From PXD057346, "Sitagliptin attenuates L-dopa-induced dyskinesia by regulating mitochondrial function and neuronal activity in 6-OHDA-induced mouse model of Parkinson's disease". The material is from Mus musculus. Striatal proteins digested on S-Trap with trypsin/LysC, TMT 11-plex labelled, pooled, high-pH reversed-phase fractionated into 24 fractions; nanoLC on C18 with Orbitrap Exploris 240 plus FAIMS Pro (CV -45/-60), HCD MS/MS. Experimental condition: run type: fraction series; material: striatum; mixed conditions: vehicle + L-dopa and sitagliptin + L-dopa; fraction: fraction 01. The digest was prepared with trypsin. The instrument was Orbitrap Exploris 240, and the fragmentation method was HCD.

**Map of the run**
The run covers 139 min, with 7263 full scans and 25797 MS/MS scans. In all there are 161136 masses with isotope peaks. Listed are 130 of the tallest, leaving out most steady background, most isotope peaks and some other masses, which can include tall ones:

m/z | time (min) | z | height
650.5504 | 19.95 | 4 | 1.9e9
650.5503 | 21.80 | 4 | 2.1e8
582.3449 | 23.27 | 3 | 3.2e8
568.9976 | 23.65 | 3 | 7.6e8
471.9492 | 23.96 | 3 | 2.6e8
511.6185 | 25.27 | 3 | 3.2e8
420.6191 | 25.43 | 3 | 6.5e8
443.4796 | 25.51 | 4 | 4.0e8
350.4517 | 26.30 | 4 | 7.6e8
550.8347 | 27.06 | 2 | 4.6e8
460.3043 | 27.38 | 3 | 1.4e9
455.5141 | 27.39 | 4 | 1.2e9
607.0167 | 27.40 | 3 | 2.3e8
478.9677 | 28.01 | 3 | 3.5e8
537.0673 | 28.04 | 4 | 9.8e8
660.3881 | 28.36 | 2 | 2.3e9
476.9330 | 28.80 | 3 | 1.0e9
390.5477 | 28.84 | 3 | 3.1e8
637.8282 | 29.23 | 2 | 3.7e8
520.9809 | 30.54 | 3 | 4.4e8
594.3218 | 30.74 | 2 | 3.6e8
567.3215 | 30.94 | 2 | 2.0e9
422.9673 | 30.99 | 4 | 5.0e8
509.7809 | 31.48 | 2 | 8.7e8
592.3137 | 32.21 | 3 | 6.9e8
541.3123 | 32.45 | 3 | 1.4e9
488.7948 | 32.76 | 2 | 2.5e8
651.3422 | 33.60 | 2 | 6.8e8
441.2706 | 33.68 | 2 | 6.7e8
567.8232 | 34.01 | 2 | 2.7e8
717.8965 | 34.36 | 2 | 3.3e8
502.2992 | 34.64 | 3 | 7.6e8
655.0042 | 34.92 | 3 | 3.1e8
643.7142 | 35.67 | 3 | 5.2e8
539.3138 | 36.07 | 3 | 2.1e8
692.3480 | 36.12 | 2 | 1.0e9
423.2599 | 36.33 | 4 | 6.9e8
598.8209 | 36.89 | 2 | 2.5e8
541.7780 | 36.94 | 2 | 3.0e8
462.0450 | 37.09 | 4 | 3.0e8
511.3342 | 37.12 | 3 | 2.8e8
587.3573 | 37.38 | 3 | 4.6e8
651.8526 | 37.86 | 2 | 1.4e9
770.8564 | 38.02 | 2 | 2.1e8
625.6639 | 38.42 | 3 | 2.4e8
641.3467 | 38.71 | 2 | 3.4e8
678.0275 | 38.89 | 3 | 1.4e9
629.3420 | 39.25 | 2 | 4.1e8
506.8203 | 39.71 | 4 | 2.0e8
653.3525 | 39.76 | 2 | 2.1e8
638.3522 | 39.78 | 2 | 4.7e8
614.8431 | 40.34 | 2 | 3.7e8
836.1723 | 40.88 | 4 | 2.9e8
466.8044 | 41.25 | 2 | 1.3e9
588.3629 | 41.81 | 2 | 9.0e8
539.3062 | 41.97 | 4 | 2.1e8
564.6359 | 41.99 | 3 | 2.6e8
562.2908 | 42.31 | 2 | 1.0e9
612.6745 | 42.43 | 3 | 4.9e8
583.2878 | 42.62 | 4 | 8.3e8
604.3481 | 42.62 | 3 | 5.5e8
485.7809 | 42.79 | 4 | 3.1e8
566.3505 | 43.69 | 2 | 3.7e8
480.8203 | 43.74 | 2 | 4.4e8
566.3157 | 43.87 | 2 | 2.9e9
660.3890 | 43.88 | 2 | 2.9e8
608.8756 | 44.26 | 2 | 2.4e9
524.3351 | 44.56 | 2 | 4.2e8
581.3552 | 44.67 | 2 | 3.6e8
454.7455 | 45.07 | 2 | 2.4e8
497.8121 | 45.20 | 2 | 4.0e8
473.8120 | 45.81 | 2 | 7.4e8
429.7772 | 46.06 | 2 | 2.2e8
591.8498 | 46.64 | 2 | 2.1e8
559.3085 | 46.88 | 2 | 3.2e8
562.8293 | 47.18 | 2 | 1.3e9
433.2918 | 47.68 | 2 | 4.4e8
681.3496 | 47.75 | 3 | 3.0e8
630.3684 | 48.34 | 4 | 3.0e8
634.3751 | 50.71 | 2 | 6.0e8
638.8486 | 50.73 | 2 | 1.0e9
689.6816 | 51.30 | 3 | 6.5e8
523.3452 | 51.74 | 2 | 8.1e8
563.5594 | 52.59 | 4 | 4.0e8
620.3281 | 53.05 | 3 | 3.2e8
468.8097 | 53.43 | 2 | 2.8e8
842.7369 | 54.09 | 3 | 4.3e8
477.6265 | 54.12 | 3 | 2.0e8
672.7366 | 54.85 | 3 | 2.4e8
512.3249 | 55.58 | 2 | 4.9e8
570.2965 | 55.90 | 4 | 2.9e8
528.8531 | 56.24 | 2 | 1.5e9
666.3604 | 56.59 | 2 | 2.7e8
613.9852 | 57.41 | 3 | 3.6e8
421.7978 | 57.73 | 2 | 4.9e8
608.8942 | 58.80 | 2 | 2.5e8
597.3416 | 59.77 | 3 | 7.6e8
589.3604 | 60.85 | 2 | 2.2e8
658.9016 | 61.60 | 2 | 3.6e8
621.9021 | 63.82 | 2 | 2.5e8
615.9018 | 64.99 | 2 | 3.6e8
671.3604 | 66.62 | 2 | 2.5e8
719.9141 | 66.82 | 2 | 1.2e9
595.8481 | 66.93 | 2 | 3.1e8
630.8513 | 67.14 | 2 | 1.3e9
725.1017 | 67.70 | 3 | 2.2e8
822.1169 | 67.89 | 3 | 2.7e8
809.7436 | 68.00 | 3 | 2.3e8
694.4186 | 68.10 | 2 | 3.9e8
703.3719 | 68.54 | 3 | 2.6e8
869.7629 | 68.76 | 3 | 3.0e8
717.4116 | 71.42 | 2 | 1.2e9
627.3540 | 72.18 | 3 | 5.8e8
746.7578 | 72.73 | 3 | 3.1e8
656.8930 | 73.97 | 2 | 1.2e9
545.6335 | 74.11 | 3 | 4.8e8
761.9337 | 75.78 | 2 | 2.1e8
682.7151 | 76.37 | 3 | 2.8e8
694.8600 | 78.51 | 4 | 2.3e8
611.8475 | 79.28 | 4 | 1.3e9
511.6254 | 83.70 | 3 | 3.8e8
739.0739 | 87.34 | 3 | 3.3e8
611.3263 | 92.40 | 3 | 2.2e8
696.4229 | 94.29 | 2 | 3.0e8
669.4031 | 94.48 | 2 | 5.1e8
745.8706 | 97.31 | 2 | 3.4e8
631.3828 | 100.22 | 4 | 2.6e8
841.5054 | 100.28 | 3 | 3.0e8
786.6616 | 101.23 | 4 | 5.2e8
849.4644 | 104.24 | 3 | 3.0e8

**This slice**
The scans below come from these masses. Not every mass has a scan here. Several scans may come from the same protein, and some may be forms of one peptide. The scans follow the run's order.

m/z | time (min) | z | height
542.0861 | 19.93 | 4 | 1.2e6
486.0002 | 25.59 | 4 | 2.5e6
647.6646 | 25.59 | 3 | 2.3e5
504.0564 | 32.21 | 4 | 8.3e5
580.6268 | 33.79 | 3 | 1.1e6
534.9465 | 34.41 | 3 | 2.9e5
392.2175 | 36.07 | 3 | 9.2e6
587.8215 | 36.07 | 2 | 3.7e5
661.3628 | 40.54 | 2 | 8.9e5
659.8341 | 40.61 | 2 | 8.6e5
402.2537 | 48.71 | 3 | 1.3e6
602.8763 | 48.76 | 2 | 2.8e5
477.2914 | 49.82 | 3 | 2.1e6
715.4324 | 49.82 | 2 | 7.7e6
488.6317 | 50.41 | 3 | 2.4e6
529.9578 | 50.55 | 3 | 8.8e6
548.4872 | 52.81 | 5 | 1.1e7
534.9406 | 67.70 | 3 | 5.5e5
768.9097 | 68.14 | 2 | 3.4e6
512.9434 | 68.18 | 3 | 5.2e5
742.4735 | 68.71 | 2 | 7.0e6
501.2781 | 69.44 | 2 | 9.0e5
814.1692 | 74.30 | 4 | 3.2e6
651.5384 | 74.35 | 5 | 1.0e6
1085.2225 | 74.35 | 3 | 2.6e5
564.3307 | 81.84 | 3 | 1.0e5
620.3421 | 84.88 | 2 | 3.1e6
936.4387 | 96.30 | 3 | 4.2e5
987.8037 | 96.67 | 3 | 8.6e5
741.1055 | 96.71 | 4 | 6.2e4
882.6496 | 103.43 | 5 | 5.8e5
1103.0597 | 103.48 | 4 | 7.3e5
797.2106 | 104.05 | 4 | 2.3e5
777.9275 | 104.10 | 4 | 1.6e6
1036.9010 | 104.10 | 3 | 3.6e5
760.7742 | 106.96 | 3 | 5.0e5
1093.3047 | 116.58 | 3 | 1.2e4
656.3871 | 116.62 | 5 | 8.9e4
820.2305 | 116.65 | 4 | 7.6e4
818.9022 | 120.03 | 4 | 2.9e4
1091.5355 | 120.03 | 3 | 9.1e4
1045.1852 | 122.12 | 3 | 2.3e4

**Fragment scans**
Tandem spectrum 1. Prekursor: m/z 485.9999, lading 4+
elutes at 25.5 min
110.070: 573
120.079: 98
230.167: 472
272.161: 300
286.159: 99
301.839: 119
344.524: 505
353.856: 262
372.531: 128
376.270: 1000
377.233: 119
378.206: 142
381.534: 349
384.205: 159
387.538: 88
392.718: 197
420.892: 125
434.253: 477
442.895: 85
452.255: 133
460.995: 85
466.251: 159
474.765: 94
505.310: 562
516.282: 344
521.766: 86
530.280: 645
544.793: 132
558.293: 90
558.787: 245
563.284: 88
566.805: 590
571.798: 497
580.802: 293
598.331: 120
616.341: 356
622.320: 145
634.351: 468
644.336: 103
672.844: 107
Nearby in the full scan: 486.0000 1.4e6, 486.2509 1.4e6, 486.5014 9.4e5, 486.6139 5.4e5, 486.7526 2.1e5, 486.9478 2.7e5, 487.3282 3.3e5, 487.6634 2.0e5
Annotated peaks: 376.270: y1 | 530.280: b7^2 | 110.070: imm H | 505.310: y2 | 571.798: b8-H2O^2 | 434.253: b2 | 230.167: cleaved tag | 634.351: y3 | 616.341: y3-H2O | 580.802: b8^2 | 353.856: b7^3 | 392.718: b5^2 | 384.205: b5-NH3^2 | 466.251: b6^2 | 377.233: b1 | 286.159: b3^2 | 120.079: imm F | 387.538: b8^3 | 521.766: b7-NH3^2
Match: [TMT6plex]-FGHGRFQTM[Oxidation]EEK[TMT6plex] (near certain, 99%)

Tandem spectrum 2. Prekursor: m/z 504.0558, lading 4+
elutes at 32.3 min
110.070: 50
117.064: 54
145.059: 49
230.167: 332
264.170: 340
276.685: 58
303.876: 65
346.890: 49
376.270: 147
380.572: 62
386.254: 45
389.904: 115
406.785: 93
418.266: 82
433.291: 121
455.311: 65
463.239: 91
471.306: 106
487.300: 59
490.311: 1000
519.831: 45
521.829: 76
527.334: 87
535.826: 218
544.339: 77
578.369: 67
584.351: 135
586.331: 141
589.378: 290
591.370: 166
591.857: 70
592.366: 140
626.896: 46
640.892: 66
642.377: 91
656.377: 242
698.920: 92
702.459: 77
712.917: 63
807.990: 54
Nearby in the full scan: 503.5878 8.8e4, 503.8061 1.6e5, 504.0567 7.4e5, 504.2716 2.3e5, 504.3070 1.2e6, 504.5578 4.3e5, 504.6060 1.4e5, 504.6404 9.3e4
Annotated peaks: 490.311: y3 | 230.167: cleaved tag | 589.378: y4 | 656.377: b8^2 | 591.370: y10^3 | 376.270: y1 | 433.291: y2 | 527.334: b6^2 | 702.459: y5 | 591.857: b7^2 | 455.311: PK[TMT6plex] internal | 712.917: b9^2 | 487.300: K[TMT6plex]E internal | 117.064: a2 | 145.059: b2
Match: SGPPK[TMT6plex]K[TMT6plex]EELVGGK[TMT6plex] (near certain, 99%)

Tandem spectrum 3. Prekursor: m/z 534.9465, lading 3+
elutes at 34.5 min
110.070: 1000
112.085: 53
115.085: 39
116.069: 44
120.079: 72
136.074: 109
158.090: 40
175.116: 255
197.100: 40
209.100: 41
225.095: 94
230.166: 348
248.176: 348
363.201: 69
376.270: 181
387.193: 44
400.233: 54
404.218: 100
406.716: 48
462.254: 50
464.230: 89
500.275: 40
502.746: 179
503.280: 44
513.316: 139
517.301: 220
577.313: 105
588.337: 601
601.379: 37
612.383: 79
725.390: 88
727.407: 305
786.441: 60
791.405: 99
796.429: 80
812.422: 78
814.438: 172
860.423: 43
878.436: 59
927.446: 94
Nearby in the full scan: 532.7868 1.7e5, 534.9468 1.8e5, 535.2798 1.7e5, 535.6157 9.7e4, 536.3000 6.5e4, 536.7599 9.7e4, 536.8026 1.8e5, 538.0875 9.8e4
Annotated peaks: 110.070: imm H | 588.337: y5 | 230.166: cleaved tag | 727.407: b5-CH4SO | 175.116: y1 | 517.301: y4 | 814.438: b6-CH4SO | 513.316: b3-CH4SO | 577.313: b3 | 404.218: y3 | 791.405: b5 | 225.095: SH internal | 927.446: y8 | 464.230: b2 | 725.390: y6 | 612.383: b4-CH4SO | 812.422: y7 | 363.201: y6^2 | 878.436: b6 | 400.233: b2-CH4SO | 112.085: imm R-NH3 | 406.716: y7^2 | 387.193: y3-NH3 | 860.423: b6-H2O | 209.100: HA internal | 158.090: y1-NH3 | 500.275: y4-NH3 | 197.100: SH-CO internal
Match: [TMT6plex]-M[Oxidation]SIVDSHALTQR (near certain, 99%)

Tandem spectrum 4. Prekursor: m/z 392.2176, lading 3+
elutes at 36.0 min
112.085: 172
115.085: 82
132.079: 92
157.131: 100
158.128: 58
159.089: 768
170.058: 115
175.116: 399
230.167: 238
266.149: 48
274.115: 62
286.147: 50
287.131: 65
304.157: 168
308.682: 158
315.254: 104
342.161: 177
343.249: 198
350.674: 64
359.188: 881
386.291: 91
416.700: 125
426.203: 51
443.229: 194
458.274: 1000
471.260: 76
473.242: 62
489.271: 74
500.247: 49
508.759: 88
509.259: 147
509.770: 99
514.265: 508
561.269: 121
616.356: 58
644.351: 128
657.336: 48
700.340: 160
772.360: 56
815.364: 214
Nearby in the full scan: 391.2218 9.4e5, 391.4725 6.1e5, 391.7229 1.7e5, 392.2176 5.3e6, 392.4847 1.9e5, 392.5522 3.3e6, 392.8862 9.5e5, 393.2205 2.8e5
Annotated peaks: 458.274: b2 | 359.188: y5^2 | 159.089: imm W | 514.265: y4-NH3 | 175.116: y1 | 230.167: cleaved tag | 815.364: y6-NH3 | 343.249: b1 | 443.229: y3-NH3 | 112.085: imm R-NH3 | 304.157: y2 | 700.340: y5-NH3 | 644.351: b3 | 416.700: y6^2 | 315.254: a1 | 287.131: y2-NH3 | 350.674: y5-NH3^2 | 616.356: a3 | 286.147: y2-H2O | 266.149: y4^2
Match: [TMT6plex]-LDWARER (near certain, 99%)

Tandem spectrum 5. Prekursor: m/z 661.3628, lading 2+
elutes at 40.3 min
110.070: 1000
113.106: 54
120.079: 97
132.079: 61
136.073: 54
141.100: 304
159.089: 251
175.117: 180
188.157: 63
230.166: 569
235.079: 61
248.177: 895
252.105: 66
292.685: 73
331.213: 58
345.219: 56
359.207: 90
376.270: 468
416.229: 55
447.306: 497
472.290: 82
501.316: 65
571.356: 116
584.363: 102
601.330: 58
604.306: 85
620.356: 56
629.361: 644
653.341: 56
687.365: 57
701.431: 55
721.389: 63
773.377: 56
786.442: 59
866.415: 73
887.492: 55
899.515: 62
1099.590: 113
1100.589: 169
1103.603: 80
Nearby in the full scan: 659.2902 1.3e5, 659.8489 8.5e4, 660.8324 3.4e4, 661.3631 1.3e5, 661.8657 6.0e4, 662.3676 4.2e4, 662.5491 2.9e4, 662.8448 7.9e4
Annotated peaks: 629.361: parent-CH4SO^2 | 230.166: cleaved tag | 175.117: y1 | 571.356: b3 | 359.207: b1 | 472.290: b2 | 899.515: y8-CH4SO | 786.442: b5 | 331.213: a1 | 687.365: y6-CH4SO | 887.492: b6
Match: [TMT6plex]-ELVSQTM[Oxidation]IR (very likely, 90%)

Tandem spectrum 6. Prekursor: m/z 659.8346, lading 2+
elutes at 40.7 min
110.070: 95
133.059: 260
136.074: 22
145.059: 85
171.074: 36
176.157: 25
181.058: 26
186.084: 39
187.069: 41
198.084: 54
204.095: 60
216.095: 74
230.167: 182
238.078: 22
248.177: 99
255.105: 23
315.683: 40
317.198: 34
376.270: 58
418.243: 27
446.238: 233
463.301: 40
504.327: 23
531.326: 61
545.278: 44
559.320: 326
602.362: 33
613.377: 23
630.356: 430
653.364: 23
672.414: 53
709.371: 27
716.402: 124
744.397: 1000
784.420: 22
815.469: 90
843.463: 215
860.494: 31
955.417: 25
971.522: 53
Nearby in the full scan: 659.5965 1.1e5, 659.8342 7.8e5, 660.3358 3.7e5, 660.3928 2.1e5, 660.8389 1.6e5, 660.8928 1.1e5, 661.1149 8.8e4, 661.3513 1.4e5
Annotated peaks: 744.397: b5 | 630.356: b4 | 559.320: b3 | 133.059: y1 | 446.238: b2 | 843.463: b6 | 230.167: cleaved tag | 716.402: a5 | 815.469: a6 | 145.059: SG internal | 216.095: QS internal | 531.326: a3 | 204.095: y2 | 198.084: QS-H2O internal | 971.522: b7 | 187.069: y2-NH3 | 186.084: y2-H2O | 317.198: b1 | 602.362: a4 | 418.243: a2
Match: [TMT6plex]-SEIANVQSGAN (near certain, 99%)

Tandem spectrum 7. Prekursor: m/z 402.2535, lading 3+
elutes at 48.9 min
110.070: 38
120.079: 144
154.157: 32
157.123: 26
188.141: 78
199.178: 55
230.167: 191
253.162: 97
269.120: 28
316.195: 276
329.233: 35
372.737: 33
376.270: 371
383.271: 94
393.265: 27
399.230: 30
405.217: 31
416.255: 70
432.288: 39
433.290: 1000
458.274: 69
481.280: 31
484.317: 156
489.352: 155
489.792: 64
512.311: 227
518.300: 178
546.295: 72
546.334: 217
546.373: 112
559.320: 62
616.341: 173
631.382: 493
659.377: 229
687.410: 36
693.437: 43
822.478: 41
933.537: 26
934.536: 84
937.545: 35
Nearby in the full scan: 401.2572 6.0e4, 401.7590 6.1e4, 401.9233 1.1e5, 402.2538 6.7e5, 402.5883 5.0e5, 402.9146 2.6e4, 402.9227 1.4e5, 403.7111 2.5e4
Annotated peaks: 433.290: y2 | 631.382: a5 | 376.270: y1 | 659.377: b5 | 512.311: b4 | 546.334: y7^2 | 230.167: cleaved tag | 484.317: a4 | 120.079: imm F | 546.373: y3 | 383.271: b3 | 546.295: LREF internal | 489.792: y6^2 | 199.178: a2 | 693.437: y4 | 822.478: y5 | 481.280: y6-NH3^2 | 399.230: LRE internal
Match: ILREFLGK[TMT6plex] (near certain, 99%)

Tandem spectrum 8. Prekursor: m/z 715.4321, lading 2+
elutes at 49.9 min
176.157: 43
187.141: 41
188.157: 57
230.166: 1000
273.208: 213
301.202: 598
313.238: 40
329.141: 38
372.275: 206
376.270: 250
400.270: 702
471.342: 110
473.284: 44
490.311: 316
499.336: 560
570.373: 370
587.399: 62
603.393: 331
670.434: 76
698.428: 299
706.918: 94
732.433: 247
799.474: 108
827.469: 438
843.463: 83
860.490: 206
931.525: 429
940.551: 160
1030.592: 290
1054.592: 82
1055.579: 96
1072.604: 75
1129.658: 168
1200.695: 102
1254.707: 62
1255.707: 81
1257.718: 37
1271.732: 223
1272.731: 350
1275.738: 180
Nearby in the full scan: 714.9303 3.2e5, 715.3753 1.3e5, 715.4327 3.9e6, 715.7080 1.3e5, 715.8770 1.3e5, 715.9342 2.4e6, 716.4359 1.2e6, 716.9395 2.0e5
Annotated peaks: 230.166: cleaved tag | 400.270: b2 | 301.202: b1 | 499.336: b3 | 827.469: b6 | 931.525: y6 | 570.373: b4 | 603.393: y3 | 490.311: y2 | 698.428: b5 | 1030.592: y7 | 376.270: y1 | 732.433: y4 | 273.208: a1 | 372.275: a2 | 860.490: y5 | 1129.658: y8 | 940.551: b7 | 471.342: a3 | 799.474: a6 | 706.918: parent-NH3^2 | 843.463: y5-NH3 | 1054.592: b8 | 670.434: a5 | 473.284: y2-NH3 | 329.141: AQE internal
Match: [TMT6plex]-AVVAQELNK[TMT6plex] (near certain, 99%)

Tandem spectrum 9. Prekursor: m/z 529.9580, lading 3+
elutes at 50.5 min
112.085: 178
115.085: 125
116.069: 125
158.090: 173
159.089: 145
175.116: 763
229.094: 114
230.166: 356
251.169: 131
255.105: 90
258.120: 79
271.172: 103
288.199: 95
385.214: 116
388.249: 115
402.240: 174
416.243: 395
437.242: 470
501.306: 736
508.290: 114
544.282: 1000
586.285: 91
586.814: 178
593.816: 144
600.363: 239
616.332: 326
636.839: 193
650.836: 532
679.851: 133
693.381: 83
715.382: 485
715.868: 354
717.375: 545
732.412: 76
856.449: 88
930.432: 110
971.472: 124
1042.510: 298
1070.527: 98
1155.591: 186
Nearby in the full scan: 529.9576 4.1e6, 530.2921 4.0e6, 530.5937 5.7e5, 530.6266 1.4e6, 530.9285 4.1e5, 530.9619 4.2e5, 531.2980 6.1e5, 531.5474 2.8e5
Annotated peaks: 544.282: b7^2 | 175.116: y1 | 501.306: y4 | 717.375: y6 | 650.836: b9^2 | 715.382: b4 | 437.242: y7^2 | 416.243: b1 | 230.166: cleaved tag | 616.332: y5 | 1042.510: y9-NH3 | 600.363: b3 | 1155.591: y10-NH3 | 586.814: y10^2 | 112.085: imm R-NH3 | 402.240: y3 | 158.090: y1-NH3 | 159.089: imm W | 593.816: b8^2 | 971.472: y8-NH3 | 385.214: y3-NH3 | 388.249: a1 | 271.172: y2-NH3 | 1070.527: b7-NH3 | 288.199: y2 | 856.449: y7-NH3
Match: [TMT6plex]-WIADRTDVNIR (near certain, 99%)

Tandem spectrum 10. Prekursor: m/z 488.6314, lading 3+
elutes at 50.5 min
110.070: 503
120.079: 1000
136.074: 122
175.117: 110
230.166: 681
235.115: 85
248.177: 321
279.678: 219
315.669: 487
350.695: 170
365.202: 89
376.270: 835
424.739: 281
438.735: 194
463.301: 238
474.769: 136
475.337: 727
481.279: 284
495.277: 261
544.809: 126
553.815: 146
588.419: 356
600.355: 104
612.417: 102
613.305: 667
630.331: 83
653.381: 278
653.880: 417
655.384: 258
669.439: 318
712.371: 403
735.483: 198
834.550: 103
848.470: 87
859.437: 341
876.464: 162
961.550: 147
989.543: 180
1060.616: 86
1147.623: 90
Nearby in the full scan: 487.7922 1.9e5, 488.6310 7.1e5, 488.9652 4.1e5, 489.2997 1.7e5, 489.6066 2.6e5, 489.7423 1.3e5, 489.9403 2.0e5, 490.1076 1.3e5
Annotated peaks: 120.079: imm F | 376.270: y1 | 475.337: y2 | 230.166: cleaved tag | 613.305: b3-NH3 | 315.669: b3^2 | 712.371: b4-NH3 | 588.419: y3 | 859.437: b5-NH3 | 495.277: b6^2 | 735.483: y4 | 438.735: b5^2 | 989.543: b6 | 876.464: b5 | 961.550: a6 | 544.809: b7^2 | 834.550: y5 | 365.202: b4^2 | 848.470: a5 | 630.331: b3
Match: [TMT6plex]-ERDVFLVK[TMT6plex] (very likely, 95%)

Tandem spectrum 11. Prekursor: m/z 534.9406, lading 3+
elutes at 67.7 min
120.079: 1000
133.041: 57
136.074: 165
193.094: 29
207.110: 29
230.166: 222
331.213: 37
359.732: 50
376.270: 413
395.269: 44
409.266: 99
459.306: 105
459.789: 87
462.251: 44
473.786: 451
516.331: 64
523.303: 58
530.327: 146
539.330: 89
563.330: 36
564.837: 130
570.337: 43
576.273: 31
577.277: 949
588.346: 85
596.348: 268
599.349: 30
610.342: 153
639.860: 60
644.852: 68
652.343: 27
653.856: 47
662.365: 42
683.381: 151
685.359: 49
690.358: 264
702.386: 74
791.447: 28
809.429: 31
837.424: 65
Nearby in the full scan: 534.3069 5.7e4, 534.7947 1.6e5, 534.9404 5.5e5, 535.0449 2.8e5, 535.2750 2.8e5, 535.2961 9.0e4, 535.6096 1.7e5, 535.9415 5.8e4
Annotated peaks: 120.079: imm F | 577.277: b3 | 376.270: y1 | 690.358: b4 | 230.166: cleaved tag | 459.306: y2-CH4SO | 588.346: y3-CH4SO | 702.386: y4-CH4SO | 837.424: b5 | 523.303: y2 | 462.251: b2 | 662.365: a4 | 331.213: b1 | 809.429: a5 | 652.343: y3
Match: [TMT6plex]-TMDIFNEM[Oxidation]K[TMT6plex] (near certain, 99%)

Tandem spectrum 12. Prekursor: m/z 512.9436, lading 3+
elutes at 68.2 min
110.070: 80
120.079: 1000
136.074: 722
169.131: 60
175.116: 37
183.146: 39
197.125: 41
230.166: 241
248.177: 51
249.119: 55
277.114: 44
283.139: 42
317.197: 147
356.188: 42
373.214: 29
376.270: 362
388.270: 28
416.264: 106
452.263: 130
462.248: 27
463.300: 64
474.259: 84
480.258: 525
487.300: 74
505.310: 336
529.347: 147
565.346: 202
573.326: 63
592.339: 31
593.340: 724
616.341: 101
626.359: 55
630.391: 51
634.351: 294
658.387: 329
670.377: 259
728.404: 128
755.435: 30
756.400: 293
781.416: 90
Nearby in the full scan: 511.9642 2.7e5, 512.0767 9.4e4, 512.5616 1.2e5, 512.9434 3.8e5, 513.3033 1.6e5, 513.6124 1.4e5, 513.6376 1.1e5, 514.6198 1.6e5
Annotated peaks: 120.079: imm F | 593.340: b3 | 136.074: imm Y | 480.258: b2 | 376.270: y1 | 505.310: y2 | 634.351: y3 | 756.400: b4 | 230.166: cleaved tag | 565.346: a3 | 317.197: b1 | 452.263: a2 | 728.404: a4 | 616.341: y3-H2O | 781.416: y4 | 487.300: y2-H2O | 249.119: FE-CO internal | 277.114: FE internal | 462.248: b2-H2O
Match: [TMT6plex]-SYLYFEEK[TMT6plex] (near certain, 99%)

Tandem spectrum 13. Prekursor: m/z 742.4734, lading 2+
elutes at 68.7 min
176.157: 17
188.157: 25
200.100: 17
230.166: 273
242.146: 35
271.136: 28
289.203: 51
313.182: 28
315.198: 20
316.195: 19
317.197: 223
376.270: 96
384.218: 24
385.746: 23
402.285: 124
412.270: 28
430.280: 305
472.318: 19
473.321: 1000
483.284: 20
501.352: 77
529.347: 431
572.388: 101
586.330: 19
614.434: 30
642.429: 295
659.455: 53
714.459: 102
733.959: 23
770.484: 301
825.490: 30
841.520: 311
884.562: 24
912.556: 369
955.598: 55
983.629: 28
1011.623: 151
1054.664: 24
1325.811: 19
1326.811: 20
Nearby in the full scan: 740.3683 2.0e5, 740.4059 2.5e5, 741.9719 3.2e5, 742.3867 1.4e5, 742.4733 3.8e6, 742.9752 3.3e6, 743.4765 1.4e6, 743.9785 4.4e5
Annotated peaks: 473.321: y2 | 529.347: b3 | 912.556: b7 | 841.520: b6 | 430.280: b2 | 770.484: b5 | 642.429: b4 | 230.166: cleaved tag | 317.197: b1 | 1011.623: b8 | 402.285: a2 | 714.459: y5 | 572.388: y3 | 376.270: y1 | 501.352: a3 | 955.598: y7 | 289.203: a1 | 242.146: LQ internal | 614.434: a4 | 825.490: y6-NH3 | 983.629: a8 | 271.136: QAA internal | 412.270: b2-H2O | 313.182: LQA internal | 384.218: LQAA internal | 1054.664: y8 | 884.562: a7 | 733.959: parent-NH3^2 | 200.100: QA internal
Match: [TMT6plex]-SIVLQAAVPK[TMT6plex] (near certain, 99%)

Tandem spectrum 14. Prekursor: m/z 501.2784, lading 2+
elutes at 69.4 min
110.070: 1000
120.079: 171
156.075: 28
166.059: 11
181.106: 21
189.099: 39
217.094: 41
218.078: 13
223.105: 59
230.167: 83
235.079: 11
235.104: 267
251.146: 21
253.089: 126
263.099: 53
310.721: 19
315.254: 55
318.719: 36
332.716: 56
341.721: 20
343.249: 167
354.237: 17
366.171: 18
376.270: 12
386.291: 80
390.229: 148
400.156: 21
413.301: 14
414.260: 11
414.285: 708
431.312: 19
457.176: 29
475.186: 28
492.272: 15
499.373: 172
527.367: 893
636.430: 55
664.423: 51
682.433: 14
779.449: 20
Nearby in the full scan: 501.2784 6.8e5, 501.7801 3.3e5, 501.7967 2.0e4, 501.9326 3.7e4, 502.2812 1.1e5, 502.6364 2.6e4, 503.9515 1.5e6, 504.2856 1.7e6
Annotated peaks: 110.070: imm H | 527.367: b3 | 414.285: b2 | 235.104: N[Deamidated]F-CO internal | 499.373: a3 | 120.079: imm F | 343.249: b1 | 390.229: b5^2 | 253.089: HN[Deamidated] internal | 230.167: cleaved tag | 386.291: a2 | 223.105: y2 | 332.716: b4^2 | 315.254: a1 | 636.430: a4 | 263.099: N[Deamidated]F internal | 664.423: b4 | 457.176: y4-H2O | 475.186: y4 | 251.146: LH internal | 400.156: HN[Deamidated]F internal | 779.449: b5 | 366.171: LHN[Deamidated] internal | 492.272: parent-H2O^2
Match: [TMT6plex]-LALHN[Deamidated]FG (very likely, 95%)

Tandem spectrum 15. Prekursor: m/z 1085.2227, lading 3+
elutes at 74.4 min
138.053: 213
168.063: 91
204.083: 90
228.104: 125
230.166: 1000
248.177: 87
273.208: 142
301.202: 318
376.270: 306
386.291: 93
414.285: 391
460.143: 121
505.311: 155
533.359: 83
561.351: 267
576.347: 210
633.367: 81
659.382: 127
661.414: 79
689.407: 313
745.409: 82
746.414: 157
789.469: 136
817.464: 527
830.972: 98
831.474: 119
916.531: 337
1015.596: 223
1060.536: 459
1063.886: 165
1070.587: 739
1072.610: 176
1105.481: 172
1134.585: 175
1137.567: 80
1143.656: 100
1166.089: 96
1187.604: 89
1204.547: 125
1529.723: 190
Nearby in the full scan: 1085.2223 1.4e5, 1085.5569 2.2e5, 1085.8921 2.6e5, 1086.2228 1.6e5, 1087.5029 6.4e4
Annotated peaks: 230.166: cleaved tag | 1070.587: y8-CH4SO | 817.464: b5 | 1060.536: b15^2 | 414.285: b2 | 916.531: b6 | 301.202: b1 | 689.407: b4 | 376.270: y1 | 561.351: b3 | 1015.596: b7 | 576.347: y3 | 1529.723: y12-CH4SO | 1072.610: b8 | 1134.585: y8 | 1063.886: parent-CH4SO^3 | 746.414: y5-CH4SO | 505.311: y2 | 273.208: a1 | 789.469: a5 | 659.382: y4-CH4SO | 460.143: PC[Carbamidomethyl]SD internal | 831.474: b11^2 M+1 | 1143.656: b9 | 830.972: b11^2 | 1166.089: b17^2 | 386.291: a2 | 533.359: a3 | 661.414: a4
Match: [TMT6plex]-ALFQQVVGAC[Carbamidomethyl]K[TMT6plex]PC[Carbamidomethyl]SDPNLSM[Oxidation]AEK[TMT6plex] (near certain, 99%)

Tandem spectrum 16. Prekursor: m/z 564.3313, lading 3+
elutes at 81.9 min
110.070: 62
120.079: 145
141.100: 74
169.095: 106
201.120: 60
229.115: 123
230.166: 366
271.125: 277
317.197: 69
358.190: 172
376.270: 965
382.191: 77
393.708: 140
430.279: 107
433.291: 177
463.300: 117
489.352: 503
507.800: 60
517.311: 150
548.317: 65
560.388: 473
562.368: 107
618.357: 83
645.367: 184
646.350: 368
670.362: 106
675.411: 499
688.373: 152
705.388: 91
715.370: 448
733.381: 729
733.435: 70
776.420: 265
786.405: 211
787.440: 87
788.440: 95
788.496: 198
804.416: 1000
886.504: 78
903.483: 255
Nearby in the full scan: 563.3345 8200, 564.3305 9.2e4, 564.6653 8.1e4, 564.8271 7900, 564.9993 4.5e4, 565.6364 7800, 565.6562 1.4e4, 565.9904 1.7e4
Annotated peaks: 804.416: b6 | 376.270: y1 | 733.381: b5 | 489.352: y2 | 675.411: y4 | 560.388: y3 | 715.370: b5-H2O | 646.350: b4 | 230.166: cleaved tag | 776.420: a6 | 903.483: b7 | 786.405: b6-H2O | 788.496: y5 | 517.311: b3 | 229.115: LD internal | 430.279: b2 | 705.388: a5 | 618.357: a4 | 317.197: b1 | 201.120: LS internal
Match: [TMT6plex]-SLSESAVLDAIK[TMT6plex] (near certain, 99%)

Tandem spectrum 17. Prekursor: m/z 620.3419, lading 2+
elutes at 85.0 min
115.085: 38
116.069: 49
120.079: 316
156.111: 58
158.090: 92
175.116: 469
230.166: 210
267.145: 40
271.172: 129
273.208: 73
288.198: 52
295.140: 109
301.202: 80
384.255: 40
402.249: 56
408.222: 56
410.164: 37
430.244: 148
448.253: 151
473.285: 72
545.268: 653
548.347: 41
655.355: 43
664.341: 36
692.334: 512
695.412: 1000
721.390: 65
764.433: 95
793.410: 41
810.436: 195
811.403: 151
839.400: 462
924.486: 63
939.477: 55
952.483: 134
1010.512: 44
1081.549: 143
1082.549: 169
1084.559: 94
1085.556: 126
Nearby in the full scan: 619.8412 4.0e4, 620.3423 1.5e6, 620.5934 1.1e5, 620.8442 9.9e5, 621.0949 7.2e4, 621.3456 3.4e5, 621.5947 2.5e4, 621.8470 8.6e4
Annotated peaks: 695.412: y5 | 545.268: b3 | 692.334: b4 | 175.116: y1 | 839.400: b5 | 120.079: imm F | 230.166: cleaved tag | 810.436: y6 | 811.403: a5 | 430.244: b2 | 952.483: b6 | 271.172: y2-NH3 | 295.140: FF internal | 158.090: y1-NH3 | 301.202: b1 | 273.208: a1 | 924.486: a6 | 408.222: FFI internal | 402.249: a2 | 939.477: y7 | 288.198: y2 | 548.347: y4 | 793.410: y6-NH3 | 384.255: y3-NH3 | 267.145: FF-CO internal | 410.164: N[Deamidated]FF internal | 664.341: a4
Match: [TMT6plex]-AEN[Deamidated]FFILR (near certain, 99%)

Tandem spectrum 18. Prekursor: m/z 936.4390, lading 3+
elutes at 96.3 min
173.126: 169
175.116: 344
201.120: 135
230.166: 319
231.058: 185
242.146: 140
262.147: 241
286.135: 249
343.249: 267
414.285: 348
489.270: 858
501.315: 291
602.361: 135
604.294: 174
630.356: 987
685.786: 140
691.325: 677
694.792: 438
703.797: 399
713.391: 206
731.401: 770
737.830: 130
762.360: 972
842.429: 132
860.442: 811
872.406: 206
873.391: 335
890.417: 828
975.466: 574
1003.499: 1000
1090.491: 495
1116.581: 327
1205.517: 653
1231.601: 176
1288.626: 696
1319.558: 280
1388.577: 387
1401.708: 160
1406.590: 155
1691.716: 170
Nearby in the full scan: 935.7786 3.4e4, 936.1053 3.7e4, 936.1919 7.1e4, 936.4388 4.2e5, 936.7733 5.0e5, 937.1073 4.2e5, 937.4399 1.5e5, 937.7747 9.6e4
Annotated peaks: 1003.499: y9 | 630.356: b4 | 762.360: y7 | 489.270: y4 | 890.417: y8 | 860.442: b6 | 731.401: b5 | 1288.626: y12 | 691.325: y6 | 1205.517: b9 | 975.466: b7 | 1090.491: b8 | 1388.577: b11-H2O | 414.285: b2 | 175.116: y1 | 873.391: y8-NH3 | 1116.581: y10 | 230.166: cleaved tag | 501.315: b3 | 1319.558: b10 | 343.249: b1 | 286.135: LGD internal | 262.147: y2 | 872.406: y8-H2O | 713.391: b5-H2O | 231.058: DN[Deamidated] internal | 1231.601: y11 | 604.294: y5 | 1691.716: b14 | 173.126: SL-CO internal | 1401.708: y13 | 1406.590: b11 | 242.146: LQ internal | 602.361: a4 | 201.120: SL internal | 842.429: b6-H2O
Match: [TMT6plex]-LASETEDN[Deamidated]DNSLGDILQASDNLSR (near certain, 99%)

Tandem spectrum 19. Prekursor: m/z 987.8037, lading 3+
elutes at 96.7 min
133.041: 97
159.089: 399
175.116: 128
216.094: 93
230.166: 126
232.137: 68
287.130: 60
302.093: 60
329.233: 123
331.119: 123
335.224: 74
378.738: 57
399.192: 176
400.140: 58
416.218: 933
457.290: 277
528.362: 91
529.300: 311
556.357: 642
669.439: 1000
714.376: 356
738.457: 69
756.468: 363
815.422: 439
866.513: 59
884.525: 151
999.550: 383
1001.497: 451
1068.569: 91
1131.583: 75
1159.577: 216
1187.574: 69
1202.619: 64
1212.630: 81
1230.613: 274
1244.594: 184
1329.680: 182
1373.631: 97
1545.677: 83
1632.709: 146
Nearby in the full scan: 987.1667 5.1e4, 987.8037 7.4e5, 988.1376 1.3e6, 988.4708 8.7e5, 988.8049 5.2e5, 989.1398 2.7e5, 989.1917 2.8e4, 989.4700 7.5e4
Annotated peaks: 669.439: b4 | 416.218: y4 | 556.357: b3 | 1001.497: y9 | 815.422: y8 | 159.089: imm W | 999.550: b7 | 756.468: b5 | 714.376: y7 | 529.300: y5 | 457.290: b2 | 1230.613: b9 | 1159.577: b8 | 1244.594: y11 | 1329.680: b10 | 399.192: y4-NH3 | 884.525: b6 | 1632.709: y15 | 175.116: y1 | 230.166: cleaved tag | 329.233: b1 | 331.119: SQD internal | 133.041: imm C(cam) | 1373.631: y12 | 216.094: SQ internal | 528.362: a3 | 1545.677: y14 | 1131.583: a8 | 1187.574: y10 | 738.457: b5-H2O | 232.137: y2 | 1202.619: a9 | 302.093: GDE internal | 287.130: TGQ internal | 866.513: b6-H2O
Match: [TMT6plex]-VQVLSQDC[Carbamidomethyl]AVSGDEGWWTGQLPSGR (near certain, 99%)

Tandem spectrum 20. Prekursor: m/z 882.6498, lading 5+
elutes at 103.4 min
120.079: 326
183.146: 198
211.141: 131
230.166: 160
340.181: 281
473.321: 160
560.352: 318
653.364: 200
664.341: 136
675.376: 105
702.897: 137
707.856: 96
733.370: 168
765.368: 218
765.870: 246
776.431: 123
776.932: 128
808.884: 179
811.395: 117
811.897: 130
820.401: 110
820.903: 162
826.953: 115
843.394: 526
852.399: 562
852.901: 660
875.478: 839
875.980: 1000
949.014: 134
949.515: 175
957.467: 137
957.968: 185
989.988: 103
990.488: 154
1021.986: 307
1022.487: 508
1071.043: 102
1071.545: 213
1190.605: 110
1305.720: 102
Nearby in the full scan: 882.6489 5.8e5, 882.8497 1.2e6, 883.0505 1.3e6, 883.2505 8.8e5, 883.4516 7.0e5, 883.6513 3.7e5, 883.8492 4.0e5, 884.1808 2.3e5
Annotated peaks: 875.980: y12^2 M+1 | 875.478: y12^2 | 852.901: b11^2 M+1 | 852.399: b11^2 | 843.394: b11-H2O^2 | 1022.487: b14^2 M+1 | 120.079: imm F | 560.352: y3 | 1021.986: b14^2 | 340.181: PIE internal | 765.870: b9^2 M+1 | 765.368: b9^2 | 1071.545: y15^2 M+1 | 653.364: y8^2 | 183.146: PI-CO internal | 957.968: b13^2 M+1 | 808.884: b10^2 | 949.515: y13^2 M+1 | 230.166: cleaved tag | 473.321: y2 | 702.897: y9^2 | 957.467: b13^2 | 664.341: b7^2 | 949.014: y13^2 | 211.141: PI internal | 776.932: y10^2 M+1 | 776.431: y10^2 | 826.953: y11^2 | 675.376: y4 | 1071.043: y15^2 | 1305.720: y8 | 707.856: b8^2
Match: [TMT6plex]-M[Oxidation]K[TMT6plex]ESETFSDSSPIEIIDEFPTFVSAK[TMT6plex]DDSPK[TMT6plex] (near certain, 99%)

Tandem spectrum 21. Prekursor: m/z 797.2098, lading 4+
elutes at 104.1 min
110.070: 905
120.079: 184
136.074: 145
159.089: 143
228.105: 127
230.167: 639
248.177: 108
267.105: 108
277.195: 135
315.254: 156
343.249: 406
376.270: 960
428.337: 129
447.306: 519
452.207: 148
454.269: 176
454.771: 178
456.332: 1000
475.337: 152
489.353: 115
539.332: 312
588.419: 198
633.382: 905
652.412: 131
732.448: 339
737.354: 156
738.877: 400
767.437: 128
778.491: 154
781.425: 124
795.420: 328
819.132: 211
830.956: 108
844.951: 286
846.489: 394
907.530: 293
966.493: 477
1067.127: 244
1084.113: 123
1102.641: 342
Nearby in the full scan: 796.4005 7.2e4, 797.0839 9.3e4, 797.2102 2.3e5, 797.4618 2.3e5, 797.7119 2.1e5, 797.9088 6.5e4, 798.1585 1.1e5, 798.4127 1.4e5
Annotated peaks: 456.332: b2 | 376.270: y1 | 633.382: y3 | 110.070: imm H | 230.167: cleaved tag | 447.306: y2 | 343.249: b1 | 846.489: y5 | 732.448: y4 | 907.530: b6 | 315.254: a1 | 778.491: b5 | 452.207: PPQE internal | 159.089: imm W | 428.337: a2
Match: [TMT6plex]-LLPPQEILVDK[TMT6plex]LAENAHNVWAK[TMT6plex] (very likely, 90%)

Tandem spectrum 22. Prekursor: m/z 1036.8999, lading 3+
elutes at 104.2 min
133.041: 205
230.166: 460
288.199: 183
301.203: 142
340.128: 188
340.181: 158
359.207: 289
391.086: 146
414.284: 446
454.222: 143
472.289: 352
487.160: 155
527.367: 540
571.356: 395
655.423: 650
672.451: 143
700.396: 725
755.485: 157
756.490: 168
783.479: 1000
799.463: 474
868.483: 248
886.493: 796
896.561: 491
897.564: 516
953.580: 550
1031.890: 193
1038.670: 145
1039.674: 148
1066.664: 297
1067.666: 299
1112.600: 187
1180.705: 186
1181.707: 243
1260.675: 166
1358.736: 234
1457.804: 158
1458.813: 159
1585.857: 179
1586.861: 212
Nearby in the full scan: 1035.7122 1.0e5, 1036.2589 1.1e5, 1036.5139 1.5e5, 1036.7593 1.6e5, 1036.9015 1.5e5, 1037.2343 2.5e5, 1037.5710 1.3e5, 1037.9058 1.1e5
Annotated peaks: 886.493: b6 | 700.396: b4 | 799.463: b5 | 230.166: cleaved tag | 571.356: b3 | 472.289: b2 | 359.207: b1 | 868.483: b6-H2O | 1358.736: y9 | 1586.861: y11 M+1 | 288.199: y2 | 1585.857: y11 | 1458.813: y10 M+1 | 1457.804: y10 | 340.181: PLE internal | 454.222: PLEN internal
Match: [TMT6plex]-ELVEVSPLENAIQVVENK[TMT6plex]NQELR (very likely, 90%)

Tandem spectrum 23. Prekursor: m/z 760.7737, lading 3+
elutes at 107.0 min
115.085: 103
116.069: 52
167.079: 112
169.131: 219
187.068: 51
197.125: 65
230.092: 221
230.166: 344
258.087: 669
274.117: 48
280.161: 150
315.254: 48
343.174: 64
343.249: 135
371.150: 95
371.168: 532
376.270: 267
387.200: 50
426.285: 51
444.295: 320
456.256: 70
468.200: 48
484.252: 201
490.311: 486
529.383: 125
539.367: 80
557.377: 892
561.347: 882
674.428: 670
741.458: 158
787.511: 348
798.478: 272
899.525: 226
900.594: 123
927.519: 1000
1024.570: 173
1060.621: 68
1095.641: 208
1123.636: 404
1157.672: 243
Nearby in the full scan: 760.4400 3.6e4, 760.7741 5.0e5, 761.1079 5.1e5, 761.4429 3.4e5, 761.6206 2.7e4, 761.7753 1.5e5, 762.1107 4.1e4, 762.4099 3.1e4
Annotated peaks: 927.519: b7 | 557.377: b3 | 561.347: y3 | 674.428: y4 | 258.087: PC[Carbamidomethyl] internal | 371.168: PC[Carbamidomethyl]L internal | 490.311: y2 | 1123.636: b9 | 787.511: y5 | 230.166: cleaved tag | 444.295: b2 | 798.478: b6 | 376.270: y1 | 1157.672: y8 | 899.525: a7 | 230.092: PC[Carbamidomethyl]-CO internal | 169.131: PV-CO internal | 1095.641: a9 | 484.252: PC[Carbamidomethyl]LL internal | 1024.570: b8 | 741.458: b5 | 343.249: b1 | 529.383: a3 | 900.594: y6 | 371.150: PSGE internal | 539.367: b3-H2O | 1060.621: y7 | 197.125: PV internal | 426.285: b2-H2O | 187.068: GE internal | 387.200: C[Carbamidomethyl]LL internal | 468.200: PSGEP internal | 315.254: a1 | 274.117: C[Carbamidomethyl]L internal
Match: [TMT6plex]-LTLPSGEPVPC[Carbamidomethyl]LLLANK[TMT6plex] (near certain, 99%)

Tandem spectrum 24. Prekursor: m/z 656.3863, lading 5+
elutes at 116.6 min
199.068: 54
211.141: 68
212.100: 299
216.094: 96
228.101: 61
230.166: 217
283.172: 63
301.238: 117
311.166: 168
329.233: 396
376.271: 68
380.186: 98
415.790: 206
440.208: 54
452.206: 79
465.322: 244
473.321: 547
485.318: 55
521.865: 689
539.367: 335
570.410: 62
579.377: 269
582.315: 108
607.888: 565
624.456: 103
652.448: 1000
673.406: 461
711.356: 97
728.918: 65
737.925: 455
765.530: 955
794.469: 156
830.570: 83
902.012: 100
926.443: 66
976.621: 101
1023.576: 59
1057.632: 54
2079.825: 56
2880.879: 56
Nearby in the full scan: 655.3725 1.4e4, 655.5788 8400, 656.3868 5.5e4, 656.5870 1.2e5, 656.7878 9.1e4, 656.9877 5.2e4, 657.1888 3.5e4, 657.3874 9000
Annotated peaks: 652.448: b4 | 765.530: b5 | 521.865: y5^2 | 607.888: y7^2 | 473.321: y2 | 673.406: y8^2 | 737.925: y9^2 | 329.233: b1 | 539.367: b3 | 212.100: PN internal | 579.377: y6^2 | 465.322: y4^2 | 230.166: cleaved tag | 415.790: y3^2 | 311.166: PNV internal | 794.469: y10^2 | 301.238: a1 | 582.315: PNVSAL internal | 624.456: a4 | 976.621: b7 | 902.012: y12^2 | 216.094: SQ internal | 830.570: y3 | 376.271: y1 | 211.141: PL internal | 728.918: y9-H2O^2 | 570.410: IVK[TMT6plex] internal
Match: [TMT6plex]-VPLLLPNVSALESQIEMGN[Deamidated]IVK[TMT6plex]PK[TMT6plex] (near certain, 99%)

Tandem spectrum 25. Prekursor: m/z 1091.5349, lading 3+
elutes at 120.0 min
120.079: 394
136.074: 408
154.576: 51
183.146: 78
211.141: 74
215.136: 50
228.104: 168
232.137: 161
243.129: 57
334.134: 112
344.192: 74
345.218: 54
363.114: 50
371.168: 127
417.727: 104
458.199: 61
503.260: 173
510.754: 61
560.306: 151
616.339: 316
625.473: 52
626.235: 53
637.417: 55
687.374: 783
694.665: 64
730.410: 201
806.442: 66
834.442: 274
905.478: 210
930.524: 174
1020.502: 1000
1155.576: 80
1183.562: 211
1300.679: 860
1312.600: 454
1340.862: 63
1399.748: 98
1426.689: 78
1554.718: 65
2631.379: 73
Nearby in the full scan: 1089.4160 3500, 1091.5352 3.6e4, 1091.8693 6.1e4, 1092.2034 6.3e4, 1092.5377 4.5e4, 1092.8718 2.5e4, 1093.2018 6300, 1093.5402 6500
Annotated peaks: 1020.502: b8 | 1300.679: y12 | 687.374: b5 | 1312.600: b10 | 136.074: imm Y | 120.079: imm F | 616.339: b4 | 834.442: b6 | 1183.562: b9 | 905.478: b7 | 730.410: y7 | 930.524: y9 | 503.260: b3 | 232.137: y2 | 560.306: y5 | 371.168: PIC[Carbamidomethyl] internal | 334.134: FAD internal | 1399.748: y13 | 1155.576: a9 | 183.146: PI-CO internal | 211.141: PI internal | 344.192: FVP internal | 806.442: a6 | 1554.718: b12 | 458.199: PIC[Carbamidomethyl]S internal | 243.129: EL internal | 345.218: y3 | 215.136: EL-CO internal
Match: [TMT6plex]-GSELAFADYEIEN[Deamidated]GFVPIC[Carbamidomethyl]SLGLSQIGR (very likely, 90%)

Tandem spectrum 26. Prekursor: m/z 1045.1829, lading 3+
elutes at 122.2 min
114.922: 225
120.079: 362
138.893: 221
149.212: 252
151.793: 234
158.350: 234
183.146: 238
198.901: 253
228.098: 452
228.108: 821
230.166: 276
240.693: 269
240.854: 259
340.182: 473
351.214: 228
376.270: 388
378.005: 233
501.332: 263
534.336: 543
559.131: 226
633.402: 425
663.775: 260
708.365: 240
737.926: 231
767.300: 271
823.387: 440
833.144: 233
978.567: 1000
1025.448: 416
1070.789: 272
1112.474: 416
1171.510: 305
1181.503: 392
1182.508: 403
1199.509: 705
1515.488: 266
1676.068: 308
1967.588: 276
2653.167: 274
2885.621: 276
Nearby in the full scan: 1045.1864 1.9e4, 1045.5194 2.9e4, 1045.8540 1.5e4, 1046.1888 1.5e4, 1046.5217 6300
Annotated peaks: 978.567: y7 | 1199.509: b9 | 534.336: y3 | 340.182: PIE internal | 823.387: b5 | 633.402: y4 | 1025.448: b7 | 1112.474: b8 | 1182.508: b9-H2O M+1 | 1181.503: b9-H2O | 376.270: y1 | 120.079: imm F | 1171.510: a9 | 230.166: cleaved tag
Match: [TMT6plex]-ESETFSDSSPIEIIDEFPTFVSAK[TMT6plex] (very likely, 90%)

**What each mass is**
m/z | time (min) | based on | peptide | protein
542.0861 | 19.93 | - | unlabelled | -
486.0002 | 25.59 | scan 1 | [TMT6plex]-FGHGRFQTM[Oxidation]EEK[TMT6plex] | Rpl3
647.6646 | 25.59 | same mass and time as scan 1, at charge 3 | [TMT6plex]-FGHGRFQTM[Oxidation]EEK[TMT6plex] | Rpl3
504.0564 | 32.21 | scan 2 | SGPPK[TMT6plex]K[TMT6plex]EELVGGK[TMT6plex] | Map3k10
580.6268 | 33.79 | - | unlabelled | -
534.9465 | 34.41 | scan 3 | [TMT6plex]-M[Oxidation]SIVDSHALTQR | Snx19
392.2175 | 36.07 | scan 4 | [TMT6plex]-LDWARER | Rpl3
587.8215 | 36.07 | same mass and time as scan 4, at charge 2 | [TMT6plex]-LDWARER | Rpl3
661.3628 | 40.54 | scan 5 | [TMT6plex]-ELVSQTM[Oxidation]IR | Ryr3
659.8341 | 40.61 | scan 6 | [TMT6plex]-SEIANVQSGAN | Rtn4
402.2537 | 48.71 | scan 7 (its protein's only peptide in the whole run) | ILREFLGK[TMT6plex] | Abhd12 (rests on one peptide)
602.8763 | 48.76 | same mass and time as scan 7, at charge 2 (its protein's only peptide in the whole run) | ILREFLGK[TMT6plex] | Abhd12 (rests on one peptide)
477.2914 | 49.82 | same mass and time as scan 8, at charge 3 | [TMT6plex]-AVVAQELNK[TMT6plex] | Snx19
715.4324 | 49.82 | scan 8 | [TMT6plex]-AVVAQELNK[TMT6plex] | Snx19
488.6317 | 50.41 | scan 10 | [TMT6plex]-ERDVFLVK[TMT6plex] | Ash2l
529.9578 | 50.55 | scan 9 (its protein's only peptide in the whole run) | [TMT6plex]-WIADRTDVNIR | Magt1 (rests on one peptide)
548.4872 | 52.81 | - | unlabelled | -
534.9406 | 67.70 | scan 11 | [TMT6plex]-TMDIFNEM[Oxidation]K[TMT6plex] | Rtn4
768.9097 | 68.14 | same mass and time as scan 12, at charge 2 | [TMT6plex]-SYLYFEEK[TMT6plex] | Ash2l
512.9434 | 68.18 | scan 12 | [TMT6plex]-SYLYFEEK[TMT6plex] | Ash2l
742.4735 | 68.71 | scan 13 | [TMT6plex]-SIVLQAAVPK[TMT6plex] | Gga3
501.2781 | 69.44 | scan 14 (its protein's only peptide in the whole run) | [TMT6plex]-LALHN[Deamidated]FG | Nutf2 (rests on one peptide)
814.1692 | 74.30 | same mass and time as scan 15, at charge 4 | [TMT6plex]-ALFQQVVGAC[Carbamidomethyl]K[TMT6plex]PC[Carbamidomethyl]SDPNLSM[Oxidation]AEK[TMT6plex] | Dock3
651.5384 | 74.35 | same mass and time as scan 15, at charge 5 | [TMT6plex]-ALFQQVVGAC[Carbamidomethyl]K[TMT6plex]PC[Carbamidomethyl]SDPNLSM[Oxidation]AEK[TMT6plex] | Dock3
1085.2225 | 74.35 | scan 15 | [TMT6plex]-ALFQQVVGAC[Carbamidomethyl]K[TMT6plex]PC[Carbamidomethyl]SDPNLSM[Oxidation]AEK[TMT6plex] | Dock3
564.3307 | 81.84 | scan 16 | [TMT6plex]-SLSESAVLDAIK[TMT6plex] | Dock3
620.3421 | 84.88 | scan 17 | [TMT6plex]-AEN[Deamidated]FFILR | Arpc4
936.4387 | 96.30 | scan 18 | [TMT6plex]-LASETEDN[Deamidated]DNSLGDILQASDNLSR | Gga3
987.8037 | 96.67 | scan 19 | [TMT6plex]-VQVLSQDC[Carbamidomethyl]AVSGDEGWWTGQLPSGR | Map3k10
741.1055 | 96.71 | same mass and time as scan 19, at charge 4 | [TMT6plex]-VQVLSQDC[Carbamidomethyl]AVSGDEGWWTGQLPSGR | Map3k10
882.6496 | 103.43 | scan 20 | [TMT6plex]-M[Oxidation]K[TMT6plex]ESETFSDSSPIEIIDEFPTFVSAK[TMT6plex]DDSPK[TMT6plex] | Rtn4
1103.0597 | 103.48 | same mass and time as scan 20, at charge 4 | [TMT6plex]-M[Oxidation]K[TMT6plex]ESETFSDSSPIEIIDEFPTFVSAK[TMT6plex]DDSPK[TMT6plex] | Rtn4
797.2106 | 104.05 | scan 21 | [TMT6plex]-LLPPQEILVDK[TMT6plex]LAENAHNVWAK[TMT6plex] | Ryr3
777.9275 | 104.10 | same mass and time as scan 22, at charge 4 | [TMT6plex]-ELVEVSPLENAIQVVENK[TMT6plex]NQELR | Dock3
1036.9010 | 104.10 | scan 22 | [TMT6plex]-ELVEVSPLENAIQVVENK[TMT6plex]NQELR | Dock3
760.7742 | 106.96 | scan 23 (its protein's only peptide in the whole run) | [TMT6plex]-LTLPSGEPVPC[Carbamidomethyl]LLLANK[TMT6plex] | Rab29 (rests on one peptide)
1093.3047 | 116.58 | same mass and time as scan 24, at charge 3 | [TMT6plex]-VPLLLPNVSALESQIEMGN[Deamidated]IVK[TMT6plex]PK[TMT6plex] | Rtn4
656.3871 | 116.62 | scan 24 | [TMT6plex]-VPLLLPNVSALESQIEMGN[Deamidated]IVK[TMT6plex]PK[TMT6plex] | Rtn4
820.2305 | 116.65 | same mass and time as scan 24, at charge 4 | [TMT6plex]-VPLLLPNVSALESQIEMGN[Deamidated]IVK[TMT6plex]PK[TMT6plex] | Rtn4
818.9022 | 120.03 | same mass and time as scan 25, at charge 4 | [TMT6plex]-GSELAFADYEIEN[Deamidated]GFVPIC[Carbamidomethyl]SLGLSQIGR | Ryr3
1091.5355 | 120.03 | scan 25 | [TMT6plex]-GSELAFADYEIEN[Deamidated]GFVPIC[Carbamidomethyl]SLGLSQIGR | Ryr3
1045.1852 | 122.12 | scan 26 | [TMT6plex]-ESETFSDSSPIEIIDEFPTFVSAK[TMT6plex] | Rtn4

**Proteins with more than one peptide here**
- Scans 1 and 4: 2 peptides of Large ribosomal subunit protein uL3 (Rpl3, P27659). These scans cover residues 194-200 and 374-385 of its 403 residues.
- Scans 2 and 19: 2 peptides of Mitogen-activated protein kinase kinase kinase 10 (Map3k10, Q66L42). These scans cover residues 43-67 and 535-547 of its 940 residues.
- Scans 3 and 8: 2 peptides of Sorting nexin-19 (Snx19, Q6P4T1). These scans cover residues 146-157 and 808-816 of its 997 residues.
- Scans 5, 21 and 25: 3 peptides of Ryanodine receptor 3 (Ryr3, A2AGL3). These scans cover residues 975-996, 1173-1200 and 1957-1965 of its 4863 residues.
- Scans 6, 11, 20, 24 and 26: 5 peptides of Reticulon-4 (Rtn4, Q99P72). These scans cover residues 348-356, 829-859, 870-880 and 918-941 of its 1162 residues.
- Scans 10 and 12: 2 peptides of Set1/Ash2 histone methyltransferase complex subunit ASH2 (Ash2l, Q91X20). These scans cover residues 225-232 and 511-518 of its 623 residues.
- Scans 13 and 18: 2 peptides of ADP-ribosylation factor-binding protein GGA3 (Gga3, Q8BMI3). These scans cover residues 265-288 and 636-645 of its 718 residues.
- Scans 15, 16 and 22: 3 peptides of Dedicator of cytokinesis protein 3 (Dock3, Q8CIQ7). These scans cover residues 1497-1519, 1808-1830 and 1935-1946 of its 2027 residues.